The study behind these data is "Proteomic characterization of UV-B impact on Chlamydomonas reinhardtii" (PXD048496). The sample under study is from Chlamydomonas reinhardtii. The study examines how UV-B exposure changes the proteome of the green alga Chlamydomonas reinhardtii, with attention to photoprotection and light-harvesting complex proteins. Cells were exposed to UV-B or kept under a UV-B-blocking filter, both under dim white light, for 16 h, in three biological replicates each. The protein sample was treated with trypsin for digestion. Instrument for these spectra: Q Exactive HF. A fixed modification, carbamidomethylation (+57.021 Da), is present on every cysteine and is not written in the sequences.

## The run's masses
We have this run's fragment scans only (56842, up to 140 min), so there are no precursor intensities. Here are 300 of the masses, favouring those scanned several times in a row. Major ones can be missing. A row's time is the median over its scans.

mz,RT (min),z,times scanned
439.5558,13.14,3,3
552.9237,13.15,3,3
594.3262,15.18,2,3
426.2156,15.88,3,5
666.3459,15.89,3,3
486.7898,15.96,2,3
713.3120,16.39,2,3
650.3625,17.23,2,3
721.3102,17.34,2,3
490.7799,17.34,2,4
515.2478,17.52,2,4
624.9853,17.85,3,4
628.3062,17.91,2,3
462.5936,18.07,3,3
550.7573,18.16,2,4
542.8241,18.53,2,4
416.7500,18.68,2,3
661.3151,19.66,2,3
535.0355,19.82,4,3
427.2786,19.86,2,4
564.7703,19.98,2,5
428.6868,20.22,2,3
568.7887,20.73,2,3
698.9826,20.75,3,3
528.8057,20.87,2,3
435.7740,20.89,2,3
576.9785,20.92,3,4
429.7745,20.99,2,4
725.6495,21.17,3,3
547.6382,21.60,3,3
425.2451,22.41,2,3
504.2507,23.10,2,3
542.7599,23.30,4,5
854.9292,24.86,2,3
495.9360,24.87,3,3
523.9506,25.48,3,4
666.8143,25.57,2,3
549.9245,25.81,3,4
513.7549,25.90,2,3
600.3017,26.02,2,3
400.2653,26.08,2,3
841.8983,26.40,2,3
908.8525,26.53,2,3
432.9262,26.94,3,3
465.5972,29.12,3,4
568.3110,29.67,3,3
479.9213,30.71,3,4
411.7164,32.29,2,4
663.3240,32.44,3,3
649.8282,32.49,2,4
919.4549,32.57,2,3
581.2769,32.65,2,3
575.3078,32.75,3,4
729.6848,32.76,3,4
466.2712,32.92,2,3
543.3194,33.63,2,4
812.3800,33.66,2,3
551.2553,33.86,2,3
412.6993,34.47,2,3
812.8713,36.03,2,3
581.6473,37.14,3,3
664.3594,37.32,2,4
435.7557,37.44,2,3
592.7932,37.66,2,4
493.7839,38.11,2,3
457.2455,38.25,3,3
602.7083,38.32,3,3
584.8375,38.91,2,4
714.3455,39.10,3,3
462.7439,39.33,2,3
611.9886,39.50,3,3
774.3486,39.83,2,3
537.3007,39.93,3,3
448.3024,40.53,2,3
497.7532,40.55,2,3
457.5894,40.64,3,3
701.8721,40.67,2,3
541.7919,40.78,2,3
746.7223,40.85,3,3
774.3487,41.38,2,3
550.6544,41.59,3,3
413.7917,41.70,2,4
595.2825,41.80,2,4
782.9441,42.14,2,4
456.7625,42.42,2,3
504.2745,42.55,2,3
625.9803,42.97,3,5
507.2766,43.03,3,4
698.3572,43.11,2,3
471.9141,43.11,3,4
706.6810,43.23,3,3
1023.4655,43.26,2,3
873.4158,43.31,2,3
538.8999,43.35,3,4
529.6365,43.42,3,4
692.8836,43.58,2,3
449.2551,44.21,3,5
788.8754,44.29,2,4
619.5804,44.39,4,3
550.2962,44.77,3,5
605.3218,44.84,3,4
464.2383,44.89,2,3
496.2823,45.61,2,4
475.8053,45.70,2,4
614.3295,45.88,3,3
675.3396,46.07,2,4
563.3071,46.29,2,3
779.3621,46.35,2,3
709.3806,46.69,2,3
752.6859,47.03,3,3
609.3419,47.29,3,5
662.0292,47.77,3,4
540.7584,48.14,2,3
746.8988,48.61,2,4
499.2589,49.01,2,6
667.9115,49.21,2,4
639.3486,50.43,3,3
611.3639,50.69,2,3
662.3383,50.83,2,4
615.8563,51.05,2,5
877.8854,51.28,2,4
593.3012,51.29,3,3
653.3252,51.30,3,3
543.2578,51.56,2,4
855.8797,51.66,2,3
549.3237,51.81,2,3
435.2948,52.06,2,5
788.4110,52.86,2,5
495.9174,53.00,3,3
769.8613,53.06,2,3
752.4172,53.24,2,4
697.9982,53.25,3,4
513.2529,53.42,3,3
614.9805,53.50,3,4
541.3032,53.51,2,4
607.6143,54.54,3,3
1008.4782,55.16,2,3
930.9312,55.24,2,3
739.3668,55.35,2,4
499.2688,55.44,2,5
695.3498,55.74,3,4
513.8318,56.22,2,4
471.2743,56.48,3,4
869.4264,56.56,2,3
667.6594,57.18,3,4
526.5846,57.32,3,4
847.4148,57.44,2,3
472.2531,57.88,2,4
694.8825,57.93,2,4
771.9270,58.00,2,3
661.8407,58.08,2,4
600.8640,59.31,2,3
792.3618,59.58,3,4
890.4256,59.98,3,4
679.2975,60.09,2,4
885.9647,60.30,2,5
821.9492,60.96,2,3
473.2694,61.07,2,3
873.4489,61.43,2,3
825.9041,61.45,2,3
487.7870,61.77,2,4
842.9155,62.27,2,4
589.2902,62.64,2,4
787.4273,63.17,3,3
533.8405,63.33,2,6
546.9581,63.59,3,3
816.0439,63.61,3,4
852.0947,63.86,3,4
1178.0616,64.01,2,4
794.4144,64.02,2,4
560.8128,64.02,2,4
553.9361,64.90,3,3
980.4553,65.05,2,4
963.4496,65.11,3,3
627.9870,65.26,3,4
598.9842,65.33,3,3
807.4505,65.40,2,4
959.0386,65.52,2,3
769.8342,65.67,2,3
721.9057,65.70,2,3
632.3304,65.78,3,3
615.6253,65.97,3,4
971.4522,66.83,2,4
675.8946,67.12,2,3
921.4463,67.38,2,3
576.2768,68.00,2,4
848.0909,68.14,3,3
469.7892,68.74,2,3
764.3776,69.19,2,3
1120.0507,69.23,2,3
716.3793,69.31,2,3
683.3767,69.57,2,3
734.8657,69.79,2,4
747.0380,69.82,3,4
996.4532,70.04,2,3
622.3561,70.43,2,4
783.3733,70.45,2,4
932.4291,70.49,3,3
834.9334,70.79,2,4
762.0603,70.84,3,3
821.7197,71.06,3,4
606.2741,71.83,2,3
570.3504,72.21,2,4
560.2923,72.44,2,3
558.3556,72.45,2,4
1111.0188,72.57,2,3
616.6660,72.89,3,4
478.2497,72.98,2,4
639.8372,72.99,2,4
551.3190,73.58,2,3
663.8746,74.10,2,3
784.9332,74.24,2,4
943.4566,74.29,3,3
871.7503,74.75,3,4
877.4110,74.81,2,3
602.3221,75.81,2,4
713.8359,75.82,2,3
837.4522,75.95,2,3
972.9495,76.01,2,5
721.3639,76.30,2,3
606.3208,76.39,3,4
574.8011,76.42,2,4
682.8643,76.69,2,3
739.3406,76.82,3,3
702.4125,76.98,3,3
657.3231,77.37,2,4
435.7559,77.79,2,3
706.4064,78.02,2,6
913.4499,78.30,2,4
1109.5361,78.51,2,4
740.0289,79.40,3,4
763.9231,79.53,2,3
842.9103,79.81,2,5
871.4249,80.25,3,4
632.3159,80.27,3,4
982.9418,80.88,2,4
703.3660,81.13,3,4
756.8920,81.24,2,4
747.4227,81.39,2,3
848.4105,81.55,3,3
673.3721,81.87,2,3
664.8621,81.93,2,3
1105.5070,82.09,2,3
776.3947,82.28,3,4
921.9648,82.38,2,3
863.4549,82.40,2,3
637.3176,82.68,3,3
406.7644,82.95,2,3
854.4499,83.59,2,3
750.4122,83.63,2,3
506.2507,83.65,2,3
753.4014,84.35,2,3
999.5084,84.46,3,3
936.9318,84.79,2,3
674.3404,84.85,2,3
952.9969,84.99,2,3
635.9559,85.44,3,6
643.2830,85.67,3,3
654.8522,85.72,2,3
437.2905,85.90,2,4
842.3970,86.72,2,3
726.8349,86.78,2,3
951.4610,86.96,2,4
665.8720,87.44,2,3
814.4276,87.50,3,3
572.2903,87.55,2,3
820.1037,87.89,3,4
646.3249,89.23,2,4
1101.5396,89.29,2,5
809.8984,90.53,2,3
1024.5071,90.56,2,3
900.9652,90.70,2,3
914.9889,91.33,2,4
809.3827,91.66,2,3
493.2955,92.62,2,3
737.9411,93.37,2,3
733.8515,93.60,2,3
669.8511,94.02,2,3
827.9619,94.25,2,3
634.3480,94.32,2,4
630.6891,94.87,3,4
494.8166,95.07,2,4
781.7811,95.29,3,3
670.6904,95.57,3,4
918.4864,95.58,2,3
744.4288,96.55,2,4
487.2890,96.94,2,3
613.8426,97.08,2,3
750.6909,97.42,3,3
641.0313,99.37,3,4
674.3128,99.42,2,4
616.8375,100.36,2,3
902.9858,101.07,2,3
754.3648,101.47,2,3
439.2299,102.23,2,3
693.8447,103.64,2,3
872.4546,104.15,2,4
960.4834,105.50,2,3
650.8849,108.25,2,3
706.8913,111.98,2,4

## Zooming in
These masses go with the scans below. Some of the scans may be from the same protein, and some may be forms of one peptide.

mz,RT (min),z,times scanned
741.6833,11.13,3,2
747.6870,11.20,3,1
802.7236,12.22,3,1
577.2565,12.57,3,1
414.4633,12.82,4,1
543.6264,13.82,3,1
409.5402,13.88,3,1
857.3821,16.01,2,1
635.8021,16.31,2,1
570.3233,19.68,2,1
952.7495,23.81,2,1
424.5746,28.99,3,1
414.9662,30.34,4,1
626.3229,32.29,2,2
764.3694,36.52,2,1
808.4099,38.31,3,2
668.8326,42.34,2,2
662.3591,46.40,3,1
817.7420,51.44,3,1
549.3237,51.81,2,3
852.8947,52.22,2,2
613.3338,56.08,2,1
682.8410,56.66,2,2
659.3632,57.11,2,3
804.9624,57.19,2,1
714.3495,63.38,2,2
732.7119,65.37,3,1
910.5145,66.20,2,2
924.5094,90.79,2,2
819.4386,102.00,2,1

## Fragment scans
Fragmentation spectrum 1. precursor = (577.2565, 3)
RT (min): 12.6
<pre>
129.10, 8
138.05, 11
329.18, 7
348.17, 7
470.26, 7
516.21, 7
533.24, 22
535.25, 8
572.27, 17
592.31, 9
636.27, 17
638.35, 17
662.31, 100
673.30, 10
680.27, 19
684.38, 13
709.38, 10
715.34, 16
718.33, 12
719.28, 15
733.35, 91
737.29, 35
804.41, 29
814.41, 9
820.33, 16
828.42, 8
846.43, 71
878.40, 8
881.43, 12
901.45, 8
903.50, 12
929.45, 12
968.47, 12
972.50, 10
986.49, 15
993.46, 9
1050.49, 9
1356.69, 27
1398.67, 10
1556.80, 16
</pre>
What each peak is:
y6	662.31
y7	733.35
y8	846.43
b7	737.29
b6	680.27
y7-H2O	715.34
b8-CH4SO	820.33
b7-H2O	719.28
y10-CH4SO	986.49
y10	1050.49
y9	993.46
y8-H2O	828.42
y1-H2O	129.10
y3-NH3	329.18
Best match: AM[Dioxidation]SLNMGM[Oxidation]LASNDQAK
Probability correct: 0.20
Lower-ranked matches: AMSLNM[Dioxidation]GM[Oxidation]LASNDQAK [0.20]; something else [0.60]
From: Mitochondrial substrate carrier protein (CHLRE_16g672650v5, A0A2K3CVN0), if the peptide is right

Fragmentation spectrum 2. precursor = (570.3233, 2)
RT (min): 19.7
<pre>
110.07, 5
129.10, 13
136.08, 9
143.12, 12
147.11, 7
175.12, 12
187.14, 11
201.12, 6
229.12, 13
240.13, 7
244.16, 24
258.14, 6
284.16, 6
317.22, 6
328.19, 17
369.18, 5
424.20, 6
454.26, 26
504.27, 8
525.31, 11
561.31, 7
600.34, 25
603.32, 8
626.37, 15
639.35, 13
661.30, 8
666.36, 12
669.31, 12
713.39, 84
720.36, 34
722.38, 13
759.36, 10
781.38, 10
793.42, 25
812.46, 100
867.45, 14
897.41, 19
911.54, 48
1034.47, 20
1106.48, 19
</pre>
What each peak is:
y8	812.46
y7	713.39
y9	911.54
b3	328.19
y6	626.37
y1-H2O	129.10
b2	229.12
y5	525.31
parent-H2O^2	561.31
y1	147.11
a2	201.12
y3	317.22
imm(H)	110.07
Best match: [Formyl]-TVVVSTAHGLK
Probability correct: 0.80
Lower-ranked matches: something else [0.20]
From: threonine synthase (CHLRE_10g451900v5, A8HZZ1), if the peptide is right

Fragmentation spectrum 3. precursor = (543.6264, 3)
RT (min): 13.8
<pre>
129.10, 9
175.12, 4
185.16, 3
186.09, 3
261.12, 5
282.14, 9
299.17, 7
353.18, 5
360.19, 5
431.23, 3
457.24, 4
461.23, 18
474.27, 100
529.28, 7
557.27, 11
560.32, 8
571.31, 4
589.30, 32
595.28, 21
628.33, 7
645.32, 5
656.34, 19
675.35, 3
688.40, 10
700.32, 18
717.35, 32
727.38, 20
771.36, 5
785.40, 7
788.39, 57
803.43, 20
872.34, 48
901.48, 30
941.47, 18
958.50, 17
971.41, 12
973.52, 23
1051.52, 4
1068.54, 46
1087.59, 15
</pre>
What each peak is:
b7	727.38
y7	803.43
b6	656.34
y4	461.23
b9	941.47
b5	557.27
y6	688.40
y1-H2O	129.10
a5	529.28
internal-PYV	360.19
internal-PYVAVD	645.32
y5-H2O	571.31
internal-PYVA	431.23
Best match: [Gln->pyro-Glu]-QGKPYVAVDVKGEQK
Probability correct: 0.90
From: Uncharacterized protein (CHLRE_02g080700v5, A8I7T8)

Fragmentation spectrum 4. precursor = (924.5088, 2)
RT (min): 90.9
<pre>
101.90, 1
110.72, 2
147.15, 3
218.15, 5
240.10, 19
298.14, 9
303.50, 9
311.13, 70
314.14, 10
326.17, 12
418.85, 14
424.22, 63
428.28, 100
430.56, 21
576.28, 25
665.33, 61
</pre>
What each peak is:
y4	428.28
b3	311.13
b4	424.22
b7-H2O	665.33
b2	240.10
internal-PEV	326.17
internal-APE	298.14
y2	218.15
Best match: [Formyl]-NPALSTALEVAPEVPLAK
Probability correct: 0.40
Lower-ranked matches: something else [0.60]
From: Carbonic anhydrase (CAH3, Q39588), if the peptide is right

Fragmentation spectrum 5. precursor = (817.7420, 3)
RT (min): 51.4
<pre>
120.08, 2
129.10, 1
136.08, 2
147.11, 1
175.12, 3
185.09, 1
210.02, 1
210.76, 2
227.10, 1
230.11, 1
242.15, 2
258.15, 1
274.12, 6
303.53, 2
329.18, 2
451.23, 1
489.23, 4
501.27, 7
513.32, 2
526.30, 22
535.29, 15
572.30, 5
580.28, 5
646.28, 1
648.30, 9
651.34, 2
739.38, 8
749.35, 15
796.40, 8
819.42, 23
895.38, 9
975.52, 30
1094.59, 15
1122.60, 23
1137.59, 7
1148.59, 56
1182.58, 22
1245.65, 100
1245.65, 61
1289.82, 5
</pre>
What each peak is:
b9	975.52
b10	1122.60
y10	1182.58
b4	526.30
a10	1094.59
y4	535.29
imm(F)	120.08
imm(Y)	136.08
y1-H2O	129.10
y2-NH3	258.15
y1	147.11
Best match: [Formyl]-DILRPPPTGFM[Oxidation]PENVAHPYQK
Probability correct: 0.30
Lower-ranked matches: something else [0.70]
From: Uncharacterized protein (CHLRE_09g402300v5, A8J1J8), if the peptide is right

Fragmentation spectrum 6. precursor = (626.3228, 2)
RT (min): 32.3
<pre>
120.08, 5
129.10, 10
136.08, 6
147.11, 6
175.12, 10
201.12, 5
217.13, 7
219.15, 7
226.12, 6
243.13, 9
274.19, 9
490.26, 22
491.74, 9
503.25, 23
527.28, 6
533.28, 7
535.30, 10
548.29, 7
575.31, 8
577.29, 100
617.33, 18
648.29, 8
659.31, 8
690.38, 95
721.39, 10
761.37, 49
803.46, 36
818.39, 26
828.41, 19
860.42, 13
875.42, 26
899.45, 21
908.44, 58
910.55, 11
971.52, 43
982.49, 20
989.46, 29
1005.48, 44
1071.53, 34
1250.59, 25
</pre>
What each peak is:
y8	908.44
y7	761.37
y9^2	503.25
y1-H2O	129.10
b6-H2O	659.31
y5	575.31
a2	219.15
y1	147.11
imm(F)	120.08
Best match: FVPFADVQSNK
Probability correct: 0.99
From: threonine synthase (CHLRE_10g451900v5, A8HZZ1)

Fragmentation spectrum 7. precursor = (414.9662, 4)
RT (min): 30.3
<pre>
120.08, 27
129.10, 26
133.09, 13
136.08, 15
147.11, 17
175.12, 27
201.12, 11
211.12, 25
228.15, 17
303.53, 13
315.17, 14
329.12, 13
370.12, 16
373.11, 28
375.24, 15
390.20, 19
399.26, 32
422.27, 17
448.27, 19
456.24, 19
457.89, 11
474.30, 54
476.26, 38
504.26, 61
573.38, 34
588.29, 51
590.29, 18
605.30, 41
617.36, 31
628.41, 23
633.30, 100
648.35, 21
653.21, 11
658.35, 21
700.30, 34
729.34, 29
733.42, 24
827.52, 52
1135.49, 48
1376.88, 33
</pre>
What each peak is:
b5	633.30
b4	504.26
a5	605.30
a4	476.26
imm(F)	120.08
y1-H2O	129.10
b2-NH3	211.12
y6-CH4SO	733.42
y7^2	456.24
b2	228.15
y1	147.11
y3	422.27
Best match: ARFEELNM[Oxidation]DLFKK
Probability correct: 0.99
From: Uncharacterized protein (CHLRE_02g080700v5, A8I7T8)

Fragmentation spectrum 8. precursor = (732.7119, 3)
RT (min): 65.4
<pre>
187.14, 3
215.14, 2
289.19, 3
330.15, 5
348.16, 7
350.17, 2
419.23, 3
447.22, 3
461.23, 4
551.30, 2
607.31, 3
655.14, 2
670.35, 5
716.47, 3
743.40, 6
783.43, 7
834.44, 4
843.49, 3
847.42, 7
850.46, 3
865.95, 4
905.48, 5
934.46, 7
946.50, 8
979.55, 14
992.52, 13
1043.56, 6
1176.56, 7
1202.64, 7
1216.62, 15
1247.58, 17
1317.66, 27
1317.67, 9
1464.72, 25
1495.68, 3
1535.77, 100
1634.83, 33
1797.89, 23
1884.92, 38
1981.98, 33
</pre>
What each peak is:
y14	1535.77
y17	1884.92
y15	1634.83
y18	1981.98
y13	1464.72
y16	1797.89
y11	1216.62
y12	1317.67
y17-NH3^2	934.46
internal-PSY	348.16
internal-PSY-H2O	330.15
y5	461.23
a2	187.14
internal-VAFT	419.23
y8	843.49
internal-PSYV	447.22
y3	289.19
b2	215.14
y10^2	551.30
internal-SYV	350.17
Best match: ITPSYVAFTDEERLIGDAAK
Probability correct: 0.99
From: Uncharacterized protein (CHLRE_02g080700v5, A8I7T8)

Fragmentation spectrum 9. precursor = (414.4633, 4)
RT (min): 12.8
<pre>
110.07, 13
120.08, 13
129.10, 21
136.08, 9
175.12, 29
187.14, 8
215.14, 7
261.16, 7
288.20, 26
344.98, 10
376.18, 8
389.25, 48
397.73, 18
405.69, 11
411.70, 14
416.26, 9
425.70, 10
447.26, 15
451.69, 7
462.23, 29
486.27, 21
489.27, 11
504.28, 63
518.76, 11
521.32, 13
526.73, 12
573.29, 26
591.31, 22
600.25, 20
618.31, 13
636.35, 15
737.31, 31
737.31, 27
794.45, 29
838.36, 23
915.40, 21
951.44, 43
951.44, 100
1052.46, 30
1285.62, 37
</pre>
What each peak is:
b8	951.44
y4	504.28
y3	389.25
y11-H2O	1285.62
y1	175.12
y5-H2O	573.29
y2	288.20
y5	591.31
y4-H2O	486.27
b7^2	411.70
imm(H)	110.07
a2	187.14
b2	215.14
Best match: ITHCRPGELSDTLR
Probability correct: 0.99
From: PSP proline-rich domain-containing protein (CHLRE_12g514450v5, A0A2K3D3M7)

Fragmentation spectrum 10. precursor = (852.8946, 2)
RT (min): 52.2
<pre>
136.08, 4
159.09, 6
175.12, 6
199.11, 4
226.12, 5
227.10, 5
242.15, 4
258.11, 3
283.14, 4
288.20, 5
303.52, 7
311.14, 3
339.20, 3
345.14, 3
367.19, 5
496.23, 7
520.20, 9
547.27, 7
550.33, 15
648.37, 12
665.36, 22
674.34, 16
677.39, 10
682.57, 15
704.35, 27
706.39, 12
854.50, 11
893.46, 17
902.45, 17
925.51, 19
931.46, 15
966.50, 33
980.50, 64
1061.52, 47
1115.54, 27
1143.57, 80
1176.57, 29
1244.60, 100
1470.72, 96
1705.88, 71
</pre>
What each peak is:
y10	1244.60
y12	1470.72
y9	1143.57
y8	980.50
y5	665.36
y7	893.46
y4	550.33
y1	175.12
internal-PE	227.10
internal-PE-CO	199.11
imm(Y)	136.08
Best match: M[Oxidation]SPETYSLDDIVYR
Probability correct: 0.99
From: threonine synthase (CHLRE_10g451900v5, A8HZZ1)

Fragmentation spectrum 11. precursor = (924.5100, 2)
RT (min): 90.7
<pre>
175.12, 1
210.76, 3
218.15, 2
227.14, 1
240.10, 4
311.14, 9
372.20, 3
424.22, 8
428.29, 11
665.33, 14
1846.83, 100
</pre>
What each peak is:
b7-H2O	665.33
y4	428.29
b3	311.14
b4	424.22
b2	240.10
y2	218.15
Best match: [Formyl]-NPALSTALEVAPEVPLAK
Probability correct: 0.40
Lower-ranked matches: something else [0.60]
From: Carbonic anhydrase (CAH3, Q39588), if the peptide is right

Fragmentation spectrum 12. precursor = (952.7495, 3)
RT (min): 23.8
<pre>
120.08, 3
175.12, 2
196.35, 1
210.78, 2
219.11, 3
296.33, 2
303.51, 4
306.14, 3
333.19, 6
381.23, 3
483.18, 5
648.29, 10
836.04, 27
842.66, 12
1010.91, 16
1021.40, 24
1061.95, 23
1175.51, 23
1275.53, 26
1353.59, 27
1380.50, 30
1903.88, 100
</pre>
What each peak is:
y12	1380.50
y23^2	1275.53
y9	1021.40
y21^2	1175.51
y6	648.29
y3	333.19
b2	219.11
imm(F)	120.08
b3	306.14
y1	175.12
Best match: FASAEEVTGQVEVKDEDEEDAEDTGR with an M+1 precursor
Probability correct: 0.90
From: PSP proline-rich domain-containing protein (CHLRE_12g514450v5, A0A2K3D3M7)

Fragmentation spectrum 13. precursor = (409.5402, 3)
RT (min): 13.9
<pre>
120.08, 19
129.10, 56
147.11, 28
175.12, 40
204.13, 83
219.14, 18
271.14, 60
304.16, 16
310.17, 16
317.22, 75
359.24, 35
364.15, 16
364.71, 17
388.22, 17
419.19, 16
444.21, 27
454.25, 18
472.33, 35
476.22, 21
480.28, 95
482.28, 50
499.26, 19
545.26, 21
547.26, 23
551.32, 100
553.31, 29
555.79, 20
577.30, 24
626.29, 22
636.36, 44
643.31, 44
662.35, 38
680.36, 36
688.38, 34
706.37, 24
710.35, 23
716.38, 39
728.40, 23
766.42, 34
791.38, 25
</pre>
What each peak is:
y5	551.32
y4	480.28
y2	204.13
y3	317.22
y1-H2O	129.10
y6-H2O	662.35
y6	680.36
y1	147.11
b5	547.26
b4	476.22
internal-EAY	364.15
Best match: MKDTAEAYLGK
Probability correct: 0.99
From: Uncharacterized protein (CHLRE_02g080700v5, A8I7T8)

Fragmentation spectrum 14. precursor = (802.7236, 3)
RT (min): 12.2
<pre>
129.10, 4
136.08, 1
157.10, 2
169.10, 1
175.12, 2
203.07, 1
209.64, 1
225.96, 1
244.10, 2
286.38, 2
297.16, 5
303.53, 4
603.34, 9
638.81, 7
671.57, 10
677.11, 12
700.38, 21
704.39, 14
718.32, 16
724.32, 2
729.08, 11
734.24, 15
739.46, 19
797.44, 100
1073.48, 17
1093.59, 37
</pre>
What each peak is:
y7	797.44
y10	1093.59
y6	700.38
y5	603.34
internal-QPA	297.16
a2	129.10
y1	175.12
b2	157.10
internal-QD	244.10
internal-PA	169.10
Best match: GVSGGGGGAAAEAQDQPAQPPPPPHR
Probability correct: 0.60
Lower-ranked matches: something else [0.40]
From: Uncharacterized protein (CHLRE_06g291050v5, A0A2K3DQ94), if the peptide is right

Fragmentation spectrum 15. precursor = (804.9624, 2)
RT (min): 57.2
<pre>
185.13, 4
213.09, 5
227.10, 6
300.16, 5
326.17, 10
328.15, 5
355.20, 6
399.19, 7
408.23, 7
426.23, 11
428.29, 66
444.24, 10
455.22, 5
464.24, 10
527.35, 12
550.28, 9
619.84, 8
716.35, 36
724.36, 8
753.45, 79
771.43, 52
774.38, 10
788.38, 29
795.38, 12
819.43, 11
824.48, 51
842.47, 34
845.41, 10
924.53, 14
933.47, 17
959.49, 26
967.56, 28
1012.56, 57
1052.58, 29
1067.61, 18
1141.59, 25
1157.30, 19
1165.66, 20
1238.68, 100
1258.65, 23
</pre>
What each peak is:
y7	753.45
y4	428.29
y8	824.48
y5	527.35
b5-H2O	426.23
internal-PEV	326.17
b5	444.24
b4-H2O	355.20
internal-EVA	300.16
b2	185.13
Best match: ALSTALEVAPEVPLAK
Probability correct: 0.90
From: Carbonic anhydrase (CAH3, Q39588)

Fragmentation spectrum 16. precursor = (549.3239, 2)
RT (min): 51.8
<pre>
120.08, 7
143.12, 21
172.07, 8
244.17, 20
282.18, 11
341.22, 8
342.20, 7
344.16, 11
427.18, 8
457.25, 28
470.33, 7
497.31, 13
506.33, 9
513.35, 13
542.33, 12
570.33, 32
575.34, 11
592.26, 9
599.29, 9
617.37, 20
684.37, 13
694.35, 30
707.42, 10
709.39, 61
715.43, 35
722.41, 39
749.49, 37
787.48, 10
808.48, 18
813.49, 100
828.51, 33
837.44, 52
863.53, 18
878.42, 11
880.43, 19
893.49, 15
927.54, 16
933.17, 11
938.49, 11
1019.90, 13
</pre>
What each peak is:
y7	813.49
y7-CH4SO	749.49
internal-PVM[Oxidation]L	457.25
a2	143.12
y2	244.17
y5	617.37
y8-CH4SO	863.53
y8	927.54
internal-PVM[Oxidation]	344.16
y4	470.33
Best match: GINPVM[Oxidation]LLPK
Probability correct: 0.99
From: Carbonic anhydrase (CAH3, Q39588)

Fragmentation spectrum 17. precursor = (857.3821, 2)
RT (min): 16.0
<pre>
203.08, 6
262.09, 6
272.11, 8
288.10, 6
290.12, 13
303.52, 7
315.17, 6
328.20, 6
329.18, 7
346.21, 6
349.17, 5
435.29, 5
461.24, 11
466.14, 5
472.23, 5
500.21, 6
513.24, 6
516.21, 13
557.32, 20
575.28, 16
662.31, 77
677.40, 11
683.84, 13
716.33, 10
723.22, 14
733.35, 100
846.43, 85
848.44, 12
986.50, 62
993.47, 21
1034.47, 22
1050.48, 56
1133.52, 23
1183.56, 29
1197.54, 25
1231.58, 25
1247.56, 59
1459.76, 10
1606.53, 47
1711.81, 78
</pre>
What each peak is:
y7	733.35
y8	846.43
y6	662.31
y10-CH4SO	986.50
y12-CH4SO	1247.56
y10	1050.48
y11	1197.54
y11-CH4SO	1133.52
y9	993.47
y5	575.28
b3	290.12
y4	461.24
y7-NH3	716.33
b3-H2O	272.11
y3-NH3	329.18
internal-SLN	315.17
y3	346.21
y3-H2O	328.20
b5-NH3	500.21
b2	203.08
internal-NM[Oxidation]	262.09
internal-NM[Oxidation]GM[Oxidation]	466.14
Best match: AMSLNM[Oxidation]GM[Oxidation]LASNDQAK
Probability correct: 0.99
From: Mitochondrial substrate carrier protein (CHLRE_16g672650v5, A0A2K3CVN0)

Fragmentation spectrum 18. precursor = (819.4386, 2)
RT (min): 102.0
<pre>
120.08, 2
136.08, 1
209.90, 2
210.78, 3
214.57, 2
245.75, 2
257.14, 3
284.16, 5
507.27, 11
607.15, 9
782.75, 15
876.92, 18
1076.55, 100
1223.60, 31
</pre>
What each peak is:
y9	1076.55
y10	1223.60
y4	507.27
b3-H2O	284.16
imm(F)	120.08
Best match: ITSIFPFPLDGFQR
Probability correct: 0.60
Lower-ranked matches: something else [0.40]
From: Uncharacterized protein (CHLRE_01g027150v5, A0A2K3E6J0), if the peptide is right

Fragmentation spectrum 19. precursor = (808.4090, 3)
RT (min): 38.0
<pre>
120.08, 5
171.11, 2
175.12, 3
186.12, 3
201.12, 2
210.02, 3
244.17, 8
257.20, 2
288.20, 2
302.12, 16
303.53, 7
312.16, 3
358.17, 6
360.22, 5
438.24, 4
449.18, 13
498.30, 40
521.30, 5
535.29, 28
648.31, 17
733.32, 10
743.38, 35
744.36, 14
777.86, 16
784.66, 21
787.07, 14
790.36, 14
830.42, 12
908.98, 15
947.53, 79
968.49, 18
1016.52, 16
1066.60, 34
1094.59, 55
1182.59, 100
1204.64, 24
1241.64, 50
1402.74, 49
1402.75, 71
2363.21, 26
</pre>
What each peak is:
y10	1182.59
b9	947.53
b10	1094.59
b11	1241.64
b4	498.30
y6	743.38
a10	1066.60
y4	535.29
internal-PENVAH	648.31
parent-CH4SO^3	787.07
internal-GFM[Oxidation]P	449.18
imm(F)	120.08
y3	438.24
internal-VA	171.11
a2	201.12
Best match: DILRPPPTGFM[Oxidation]PENVAHPYQK
Probability correct: 0.90
From: Uncharacterized protein (CHLRE_09g402300v5, A8J1J8)

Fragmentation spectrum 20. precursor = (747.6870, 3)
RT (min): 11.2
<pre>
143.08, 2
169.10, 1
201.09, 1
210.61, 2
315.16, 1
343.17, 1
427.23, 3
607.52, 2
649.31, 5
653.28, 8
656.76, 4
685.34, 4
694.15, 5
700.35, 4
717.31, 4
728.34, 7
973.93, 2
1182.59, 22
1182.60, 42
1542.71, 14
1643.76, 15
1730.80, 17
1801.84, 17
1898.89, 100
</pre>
What each peak is:
y21	1898.89
y13	1182.60
y20	1801.84
y19	1730.80
y18	1643.76
y17	1542.71
y16^2	728.34
y14^2	649.31
b2	143.08
b4	343.17
internal-PA	169.10
a4	315.16
internal-AE	201.09
Best match: AAAEPASTSSAN[Deamidated]GSGPGGAAAERPR
Probability correct: 0.85
Lower-ranked matches: something else [0.15]
From: Uncharacterized protein (CHLRE_16g688050v5, A0A2K3CUK8)

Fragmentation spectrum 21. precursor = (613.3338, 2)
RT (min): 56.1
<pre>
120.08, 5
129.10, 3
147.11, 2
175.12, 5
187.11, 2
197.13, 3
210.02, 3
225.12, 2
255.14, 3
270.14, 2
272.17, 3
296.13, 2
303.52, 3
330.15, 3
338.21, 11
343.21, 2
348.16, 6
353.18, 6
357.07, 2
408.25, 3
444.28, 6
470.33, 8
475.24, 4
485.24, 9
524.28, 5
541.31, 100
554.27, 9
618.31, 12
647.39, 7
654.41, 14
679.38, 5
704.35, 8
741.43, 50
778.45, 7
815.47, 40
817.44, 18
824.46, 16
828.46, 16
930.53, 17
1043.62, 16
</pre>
What each peak is:
y5	541.31
y7	741.43
b3	338.21
b4	485.24
b5-H2O	554.27
internal-LM[Oxidation]S	348.16
y1	175.12
y5-NH3	524.28
internal-LM[Oxidation]S-H2O	330.15
y2	272.17
a2	197.13
y2-NH3	255.14
b2	225.12
internal-PTA	270.14
y3	343.21
Best match: [Gln->pyro-Glu]-QILM[Oxidation]SLPTAPR
Probability correct: 0.99
From: Uncharacterized protein (CHLRE_16g688050v5, A0A2K3CUK8)

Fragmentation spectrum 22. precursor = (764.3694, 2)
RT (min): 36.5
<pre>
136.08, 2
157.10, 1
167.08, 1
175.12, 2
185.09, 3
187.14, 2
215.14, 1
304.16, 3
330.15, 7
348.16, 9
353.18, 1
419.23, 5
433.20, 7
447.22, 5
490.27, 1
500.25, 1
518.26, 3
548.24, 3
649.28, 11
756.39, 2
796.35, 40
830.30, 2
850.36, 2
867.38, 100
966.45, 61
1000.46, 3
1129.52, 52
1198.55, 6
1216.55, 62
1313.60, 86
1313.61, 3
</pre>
Compared with scan 8, the neutral mass is about 668.39 Da lighter. Shared peaks include that scan's b2. Shifted by that mass: scan 8's y12 to 649.28 (y5 here), y13 to 796.35 (y6 here), y14 to 867.38 (y7 here), y15 to 966.45 (y8 here), y16 to 1129.52 (y9 here).
What each peak is:
y7	867.38
y11	1313.60
y10	1216.55
y8	966.45
y9	1129.52
y6	796.35
y5	649.28
internal-PSY	348.16
y3	433.20
internal-PSY-H2O	330.15
y10-H2O	1198.55
internal-VAFT	419.23
internal-PSYV	447.22
internal-PSYVA	518.26
internal-PS	185.09
y2	304.16
y7-NH3	850.36
a2	187.14
imm(Y)	136.08
y1	175.12
b2	215.14
internal-PS-CO	157.10
internal-PS-H2O	167.08
Best match: ITPSYVAFTDEER
Probability correct: 0.99
From: Uncharacterized protein (CHLRE_02g080700v5, A8I7T8)

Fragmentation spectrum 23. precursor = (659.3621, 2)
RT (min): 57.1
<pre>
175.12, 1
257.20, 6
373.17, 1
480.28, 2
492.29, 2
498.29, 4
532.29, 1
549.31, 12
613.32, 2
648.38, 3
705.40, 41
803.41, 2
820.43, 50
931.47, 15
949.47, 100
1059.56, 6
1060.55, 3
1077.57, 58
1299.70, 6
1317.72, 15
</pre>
What each peak is:
y9	949.47
y10	1077.57
y8	820.43
y7	705.40
y9-H2O	931.47
parent	1317.72
y5	549.31
y10-H2O	1059.56
b4	498.29
y10-NH3	1060.55
y6	648.38
y8-NH3	803.41
b4-H2O	480.28
b5	613.32
y4	492.29
y1	175.12
y5-NH3	532.29
internal-KED	373.17
Best match: [Formyl]-IVKEDGVGGLFR
Probability correct: 0.85
Lower-ranked matches: something else [0.15]
From: Mitochondrial substrate carrier protein (CHLRE_16g672650v5, A0A2K3CVN0)

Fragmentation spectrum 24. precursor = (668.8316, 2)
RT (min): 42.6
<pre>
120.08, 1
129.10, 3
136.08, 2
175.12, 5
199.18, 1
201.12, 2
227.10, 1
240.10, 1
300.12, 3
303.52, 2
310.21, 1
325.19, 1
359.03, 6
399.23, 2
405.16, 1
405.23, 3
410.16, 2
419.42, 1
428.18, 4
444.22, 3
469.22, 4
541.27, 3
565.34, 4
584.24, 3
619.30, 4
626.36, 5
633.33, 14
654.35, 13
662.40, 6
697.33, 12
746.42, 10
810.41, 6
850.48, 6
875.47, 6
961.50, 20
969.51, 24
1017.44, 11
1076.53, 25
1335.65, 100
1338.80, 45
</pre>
What each peak is:
y9-CH4SO	1076.53
y8-CH4SO	961.50
y5-CH4SO	633.33
y5	697.33
y6-CH4SO	746.42
y6	810.41
y1	175.12
y3	469.22
y10^2	619.30
y4	584.24
imm(F)	120.08
Best match: VPDSQILDFM[Oxidation]R
Probability correct: 0.90
From: Carbonic anhydrase (CAH3, Q39588)

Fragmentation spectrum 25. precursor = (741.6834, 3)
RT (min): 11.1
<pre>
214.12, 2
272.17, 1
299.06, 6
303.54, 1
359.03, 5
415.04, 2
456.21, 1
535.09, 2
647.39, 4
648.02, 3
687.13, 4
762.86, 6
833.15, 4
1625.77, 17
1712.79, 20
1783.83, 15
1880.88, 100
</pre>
What each peak is:
y21	1880.88
y19	1712.79
y18	1625.77
y20	1783.83
y17^2	762.86
b3	214.12
y2	272.17
Best match: AAAEPASTSSAN[Ammonia-loss]GSGPGGAAAERPR
Probability correct: 0.30
Lower-ranked matches: something else [0.70]
From: Uncharacterized protein (CHLRE_16g688050v5, A0A2K3CUK8), if the peptide is right

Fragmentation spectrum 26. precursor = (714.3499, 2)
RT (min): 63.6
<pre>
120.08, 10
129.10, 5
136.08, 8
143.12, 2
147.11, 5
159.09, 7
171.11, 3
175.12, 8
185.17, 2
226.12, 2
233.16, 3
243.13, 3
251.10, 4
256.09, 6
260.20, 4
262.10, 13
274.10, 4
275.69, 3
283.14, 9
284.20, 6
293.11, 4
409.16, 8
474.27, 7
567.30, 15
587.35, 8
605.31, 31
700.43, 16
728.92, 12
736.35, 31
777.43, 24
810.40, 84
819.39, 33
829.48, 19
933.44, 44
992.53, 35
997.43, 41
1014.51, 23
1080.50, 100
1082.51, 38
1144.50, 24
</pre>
What each peak is:
y9-CH4SO	1080.50
y8-CH4SO	933.44
y8	997.43
y7-CH4SO	819.39
y5	605.31
y6	736.35
y9	1144.50
imm(F)	120.08
internal-FNM[Oxidation]	409.16
b3	284.20
y1-H2O	129.10
y1	147.11
y2	260.20
b2	171.11
a2	143.12
Best match: LGIFNM[Oxidation]MSEELK
Probability correct: 0.98
From: Mitochondrial substrate carrier protein (CHLRE_16g672650v5, A0A2K3CVN0)

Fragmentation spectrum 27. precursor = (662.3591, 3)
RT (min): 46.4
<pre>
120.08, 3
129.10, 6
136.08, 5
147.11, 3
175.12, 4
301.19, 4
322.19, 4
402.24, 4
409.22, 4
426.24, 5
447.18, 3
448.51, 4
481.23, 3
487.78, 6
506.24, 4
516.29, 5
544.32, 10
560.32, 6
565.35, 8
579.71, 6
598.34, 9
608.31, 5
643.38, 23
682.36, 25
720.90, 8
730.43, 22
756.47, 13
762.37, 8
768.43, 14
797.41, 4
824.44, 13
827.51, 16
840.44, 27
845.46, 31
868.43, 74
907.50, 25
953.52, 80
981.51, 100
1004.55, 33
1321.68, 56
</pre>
What each peak is: no ion series assigned
Best match: no peptide assigned

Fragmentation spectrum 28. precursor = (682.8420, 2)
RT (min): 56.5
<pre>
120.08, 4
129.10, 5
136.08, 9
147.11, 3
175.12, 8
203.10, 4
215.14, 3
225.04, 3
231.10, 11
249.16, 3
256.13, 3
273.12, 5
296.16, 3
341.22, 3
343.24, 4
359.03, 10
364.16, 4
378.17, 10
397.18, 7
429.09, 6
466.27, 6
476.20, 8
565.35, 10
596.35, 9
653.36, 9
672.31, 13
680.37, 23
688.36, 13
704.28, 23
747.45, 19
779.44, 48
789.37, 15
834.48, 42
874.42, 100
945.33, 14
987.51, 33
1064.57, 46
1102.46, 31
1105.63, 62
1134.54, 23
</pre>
What each peak is:
y8	874.42
y9	987.51
y6	688.36
b2	231.10
b3	378.17
y1	175.12
y4	476.20
y2-NH3	273.12
imm(F)	120.08
a2	203.10
Best match: TEFLGEVLEGDR
Probability correct: 0.90
From: Transmembrane 9 superfamily member (CHLRE_16g675958v5, A0A2K3CTZ8)

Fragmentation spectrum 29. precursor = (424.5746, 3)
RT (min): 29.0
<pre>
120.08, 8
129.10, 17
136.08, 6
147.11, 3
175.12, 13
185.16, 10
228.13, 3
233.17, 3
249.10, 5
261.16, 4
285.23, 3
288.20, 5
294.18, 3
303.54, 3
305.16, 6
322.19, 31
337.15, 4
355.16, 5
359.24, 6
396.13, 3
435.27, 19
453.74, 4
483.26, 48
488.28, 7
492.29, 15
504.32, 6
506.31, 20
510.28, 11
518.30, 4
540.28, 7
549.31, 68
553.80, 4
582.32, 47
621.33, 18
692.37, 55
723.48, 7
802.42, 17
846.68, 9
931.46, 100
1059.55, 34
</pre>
Against scan 23, this peptide measures about 46.01 Da lighter. The peaks in common include that scan's y1, y4 and y5.
What each peak is:
y9	931.46
y5	549.31
y10	1059.55
y2	322.19
y3	435.27
y8	802.42
y4	492.29
y1	175.12
a2	185.16
imm(F)	120.08
y2-NH3	305.16
internal-KED[Dehydrated]	355.16
internal-KED[Dehydrated]-H2O	337.15
internal-LF	261.16
internal-GGL	228.13
internal-LF-CO	233.17
Best match: IVKED[Dehydrated]GVGGLFR
Probability correct: 0.85
Lower-ranked matches: something else [0.15]
From: Mitochondrial substrate carrier protein (CHLRE_16g672650v5, A0A2K3CVN0)

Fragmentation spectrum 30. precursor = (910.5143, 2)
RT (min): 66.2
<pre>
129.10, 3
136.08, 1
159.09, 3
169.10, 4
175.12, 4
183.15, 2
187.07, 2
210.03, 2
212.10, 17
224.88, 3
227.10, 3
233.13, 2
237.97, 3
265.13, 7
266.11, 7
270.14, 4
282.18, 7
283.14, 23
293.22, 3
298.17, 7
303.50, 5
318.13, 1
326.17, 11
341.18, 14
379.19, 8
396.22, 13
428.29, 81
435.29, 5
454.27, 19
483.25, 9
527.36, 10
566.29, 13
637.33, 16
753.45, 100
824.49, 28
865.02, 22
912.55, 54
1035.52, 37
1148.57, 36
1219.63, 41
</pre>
Relative to scan 15, the neutral mass is about 211.10 Da heavier. Shared peaks include scan 15's y4, y5, y7 and y8. Shifted by that mass: that scan's b2 to 396.22 (b4 here).
What each peak is:
y7	753.45
y4	428.29
y8	824.49
b3	283.14
b2	212.10
b7-H2O	637.33
b4	396.22
b6-H2O	566.29
internal-PEV	326.17
y5	527.36
b5	483.25
b4-NH3	379.19
internal-PAL	282.18
b3-H2O	265.13
b3-NH3	266.11
internal-PA	169.10
internal-PE	227.10
y1-H2O	129.10
Best match: NPALSTALEVAPEVPLAK
Probability correct: 0.90
From: Carbonic anhydrase (CAH3, Q39588)

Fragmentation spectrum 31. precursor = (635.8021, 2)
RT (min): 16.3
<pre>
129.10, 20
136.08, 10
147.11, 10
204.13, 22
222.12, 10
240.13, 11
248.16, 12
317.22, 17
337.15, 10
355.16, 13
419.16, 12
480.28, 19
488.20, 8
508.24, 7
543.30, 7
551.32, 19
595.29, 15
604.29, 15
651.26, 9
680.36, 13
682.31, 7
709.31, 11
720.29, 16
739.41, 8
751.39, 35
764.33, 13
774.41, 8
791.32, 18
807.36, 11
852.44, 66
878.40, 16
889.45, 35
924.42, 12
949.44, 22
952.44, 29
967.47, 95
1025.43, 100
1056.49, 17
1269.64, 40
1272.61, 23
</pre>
Compared with scan 13, this peptide measures about 43.99 Da heavier. The peaks in common include scan 13's y1, y2, y3, y4, y5 and y6.
What each peak is:
y9	967.47
y8	852.44
y7	751.39
y2	204.13
y1-H2O	129.10
y5	551.32
y4	480.28
b7	791.32
y3	317.22
b6	720.29
b3-CH4SO	355.16
y6	680.36
b3	419.16
b2-CH4SO	240.13
imm(Y)	136.08
y1	147.11
Best match: [Formyl]-M[Oxidation]KDTAEAYLGK
Probability correct: 0.85
Lower-ranked matches: something else [0.15]
From: Uncharacterized protein (CHLRE_02g080700v5, A8I7T8)

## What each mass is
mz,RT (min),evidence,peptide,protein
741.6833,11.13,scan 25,AAAEPASTSSAN[Ammonia-loss]GSGPGGAAAERPR (only a guess),"Uncharacterized protein (A0A2K3CUK8), if the peptide is right"
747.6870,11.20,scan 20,AAAEPASTSSAN[Deamidated]GSGPGGAAAERPR,Uncharacterized protein (A0A2K3CUK8)
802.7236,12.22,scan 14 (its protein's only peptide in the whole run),GVSGGGGGAAAEAQDQPAQPPPPPHR (uncertain),"Uncharacterized protein (A0A2K3DQ94), if the peptide is right (rests on one peptide)"
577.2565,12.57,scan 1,AM[Dioxidation]SLNMGM[Oxidation]LASNDQAK (only a guess),"Mitochondrial substrate carrier protein (A0A2K3CVN0), if the peptide is right"
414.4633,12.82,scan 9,ITHCRPGELSDTLR,PSP proline-rich domain-containing protein (A0A2K3D3M7)
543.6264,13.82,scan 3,[Gln->pyro-Glu]-QGKPYVAVDVKGEQK,Uncharacterized protein (A8I7T8)
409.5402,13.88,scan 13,MKDTAEAYLGK,Uncharacterized protein (A8I7T8)
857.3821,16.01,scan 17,AMSLNM[Oxidation]GM[Oxidation]LASNDQAK,Mitochondrial substrate carrier protein (A0A2K3CVN0)
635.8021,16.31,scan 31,[Formyl]-M[Oxidation]KDTAEAYLGK,Uncharacterized protein (A8I7T8)
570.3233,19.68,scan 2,[Formyl]-TVVVSTAHGLK (uncertain),"threonine synthase (A8HZZ1), if the peptide is right"
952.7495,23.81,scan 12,FASAEEVTGQVEVKDEDEEDAEDTGR with an M+1 precursor,PSP proline-rich domain-containing protein (A0A2K3D3M7)
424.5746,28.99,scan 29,IVKED[Dehydrated]GVGGLFR,Mitochondrial substrate carrier protein (A0A2K3CVN0)
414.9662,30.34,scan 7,ARFEELNM[Oxidation]DLFKK,Uncharacterized protein (A8I7T8)
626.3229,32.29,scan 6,FVPFADVQSNK,threonine synthase (A8HZZ1)
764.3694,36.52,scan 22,ITPSYVAFTDEER,Uncharacterized protein (A8I7T8)
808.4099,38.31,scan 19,DILRPPPTGFM[Oxidation]PENVAHPYQK,Uncharacterized protein (A8J1J8)
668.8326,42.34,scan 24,VPDSQILDFM[Oxidation]R,CAH3
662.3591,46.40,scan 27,unknown,-
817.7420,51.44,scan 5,[Formyl]-DILRPPPTGFM[Oxidation]PENVAHPYQK (only a guess),"Uncharacterized protein (A8J1J8), if the peptide is right"
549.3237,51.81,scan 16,GINPVM[Oxidation]LLPK,CAH3
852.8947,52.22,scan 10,M[Oxidation]SPETYSLDDIVYR,threonine synthase (A8HZZ1)
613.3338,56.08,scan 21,[Gln->pyro-Glu]-QILM[Oxidation]SLPTAPR,Uncharacterized protein (A0A2K3CUK8)
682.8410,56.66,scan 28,TEFLGEVLEGDR,Transmembrane 9 superfamily member (A0A2K3CTZ8)
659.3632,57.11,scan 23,[Formyl]-IVKEDGVGGLFR,Mitochondrial substrate carrier protein (A0A2K3CVN0)
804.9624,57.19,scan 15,ALSTALEVAPEVPLAK,CAH3
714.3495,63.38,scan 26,LGIFNM[Oxidation]MSEELK,Mitochondrial substrate carrier protein (A0A2K3CVN0)
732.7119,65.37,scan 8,ITPSYVAFTDEERLIGDAAK,Uncharacterized protein (A8I7T8)
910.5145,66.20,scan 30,NPALSTALEVAPEVPLAK,CAH3
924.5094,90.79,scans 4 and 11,[Formyl]-NPALSTALEVAPEVPLAK (only a guess),"CAH3, if the peptide is right"
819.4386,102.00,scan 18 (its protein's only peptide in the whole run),ITSIFPFPLDGFQR (uncertain),"Uncharacterized protein (A0A2K3E6J0), if the peptide is right (rests on one peptide)"

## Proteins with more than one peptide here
- Scans 3, 7, 8, 13, 22 and 31: 5 peptides of Uncharacterized protein (CHLRE_02g080700v5, A8I7T8). These scans cover residues 63-82, 124-138, 153-163 and 325-337 of its 656 residues.
- Scans 6 and 10: 2 peptides of threonine synthase (CHLRE_10g451900v5, A8HZZ1). These scans cover residues 49-73 of its 498 residues. Scan 2 may belong here too.
- Scans 9 and 12: 2 peptides of PSP proline-rich domain-containing protein (CHLRE_12g514450v5, A0A2K3D3M7). These scans cover residues 147-172 and 350-363 of its 657 residues.
- Scans 15, 16, 24 and 30: 4 peptides of Carbonic anhydrase (CAH3, Q39588). These scans cover residues 205-222, 228-237 and 273-283 of its 310 residues. Scans 4 and 11 may belong here too.
- Scans 17, 23, 26 and 29: 3 peptides of Mitochondrial substrate carrier protein (CHLRE_16g672650v5, A0A2K3CVN0). These scans cover residues 60-71, 133-144 and 153-168 of its 275 residues. Scan 1 may belong here too.
- Scans 20 and 21: 2 peptides of Uncharacterized protein (CHLRE_16g688050v5, A0A2K3CUK8). These scans cover residues 69-79 and 289-313 of its 503 residues. Scan 25 may belong here too.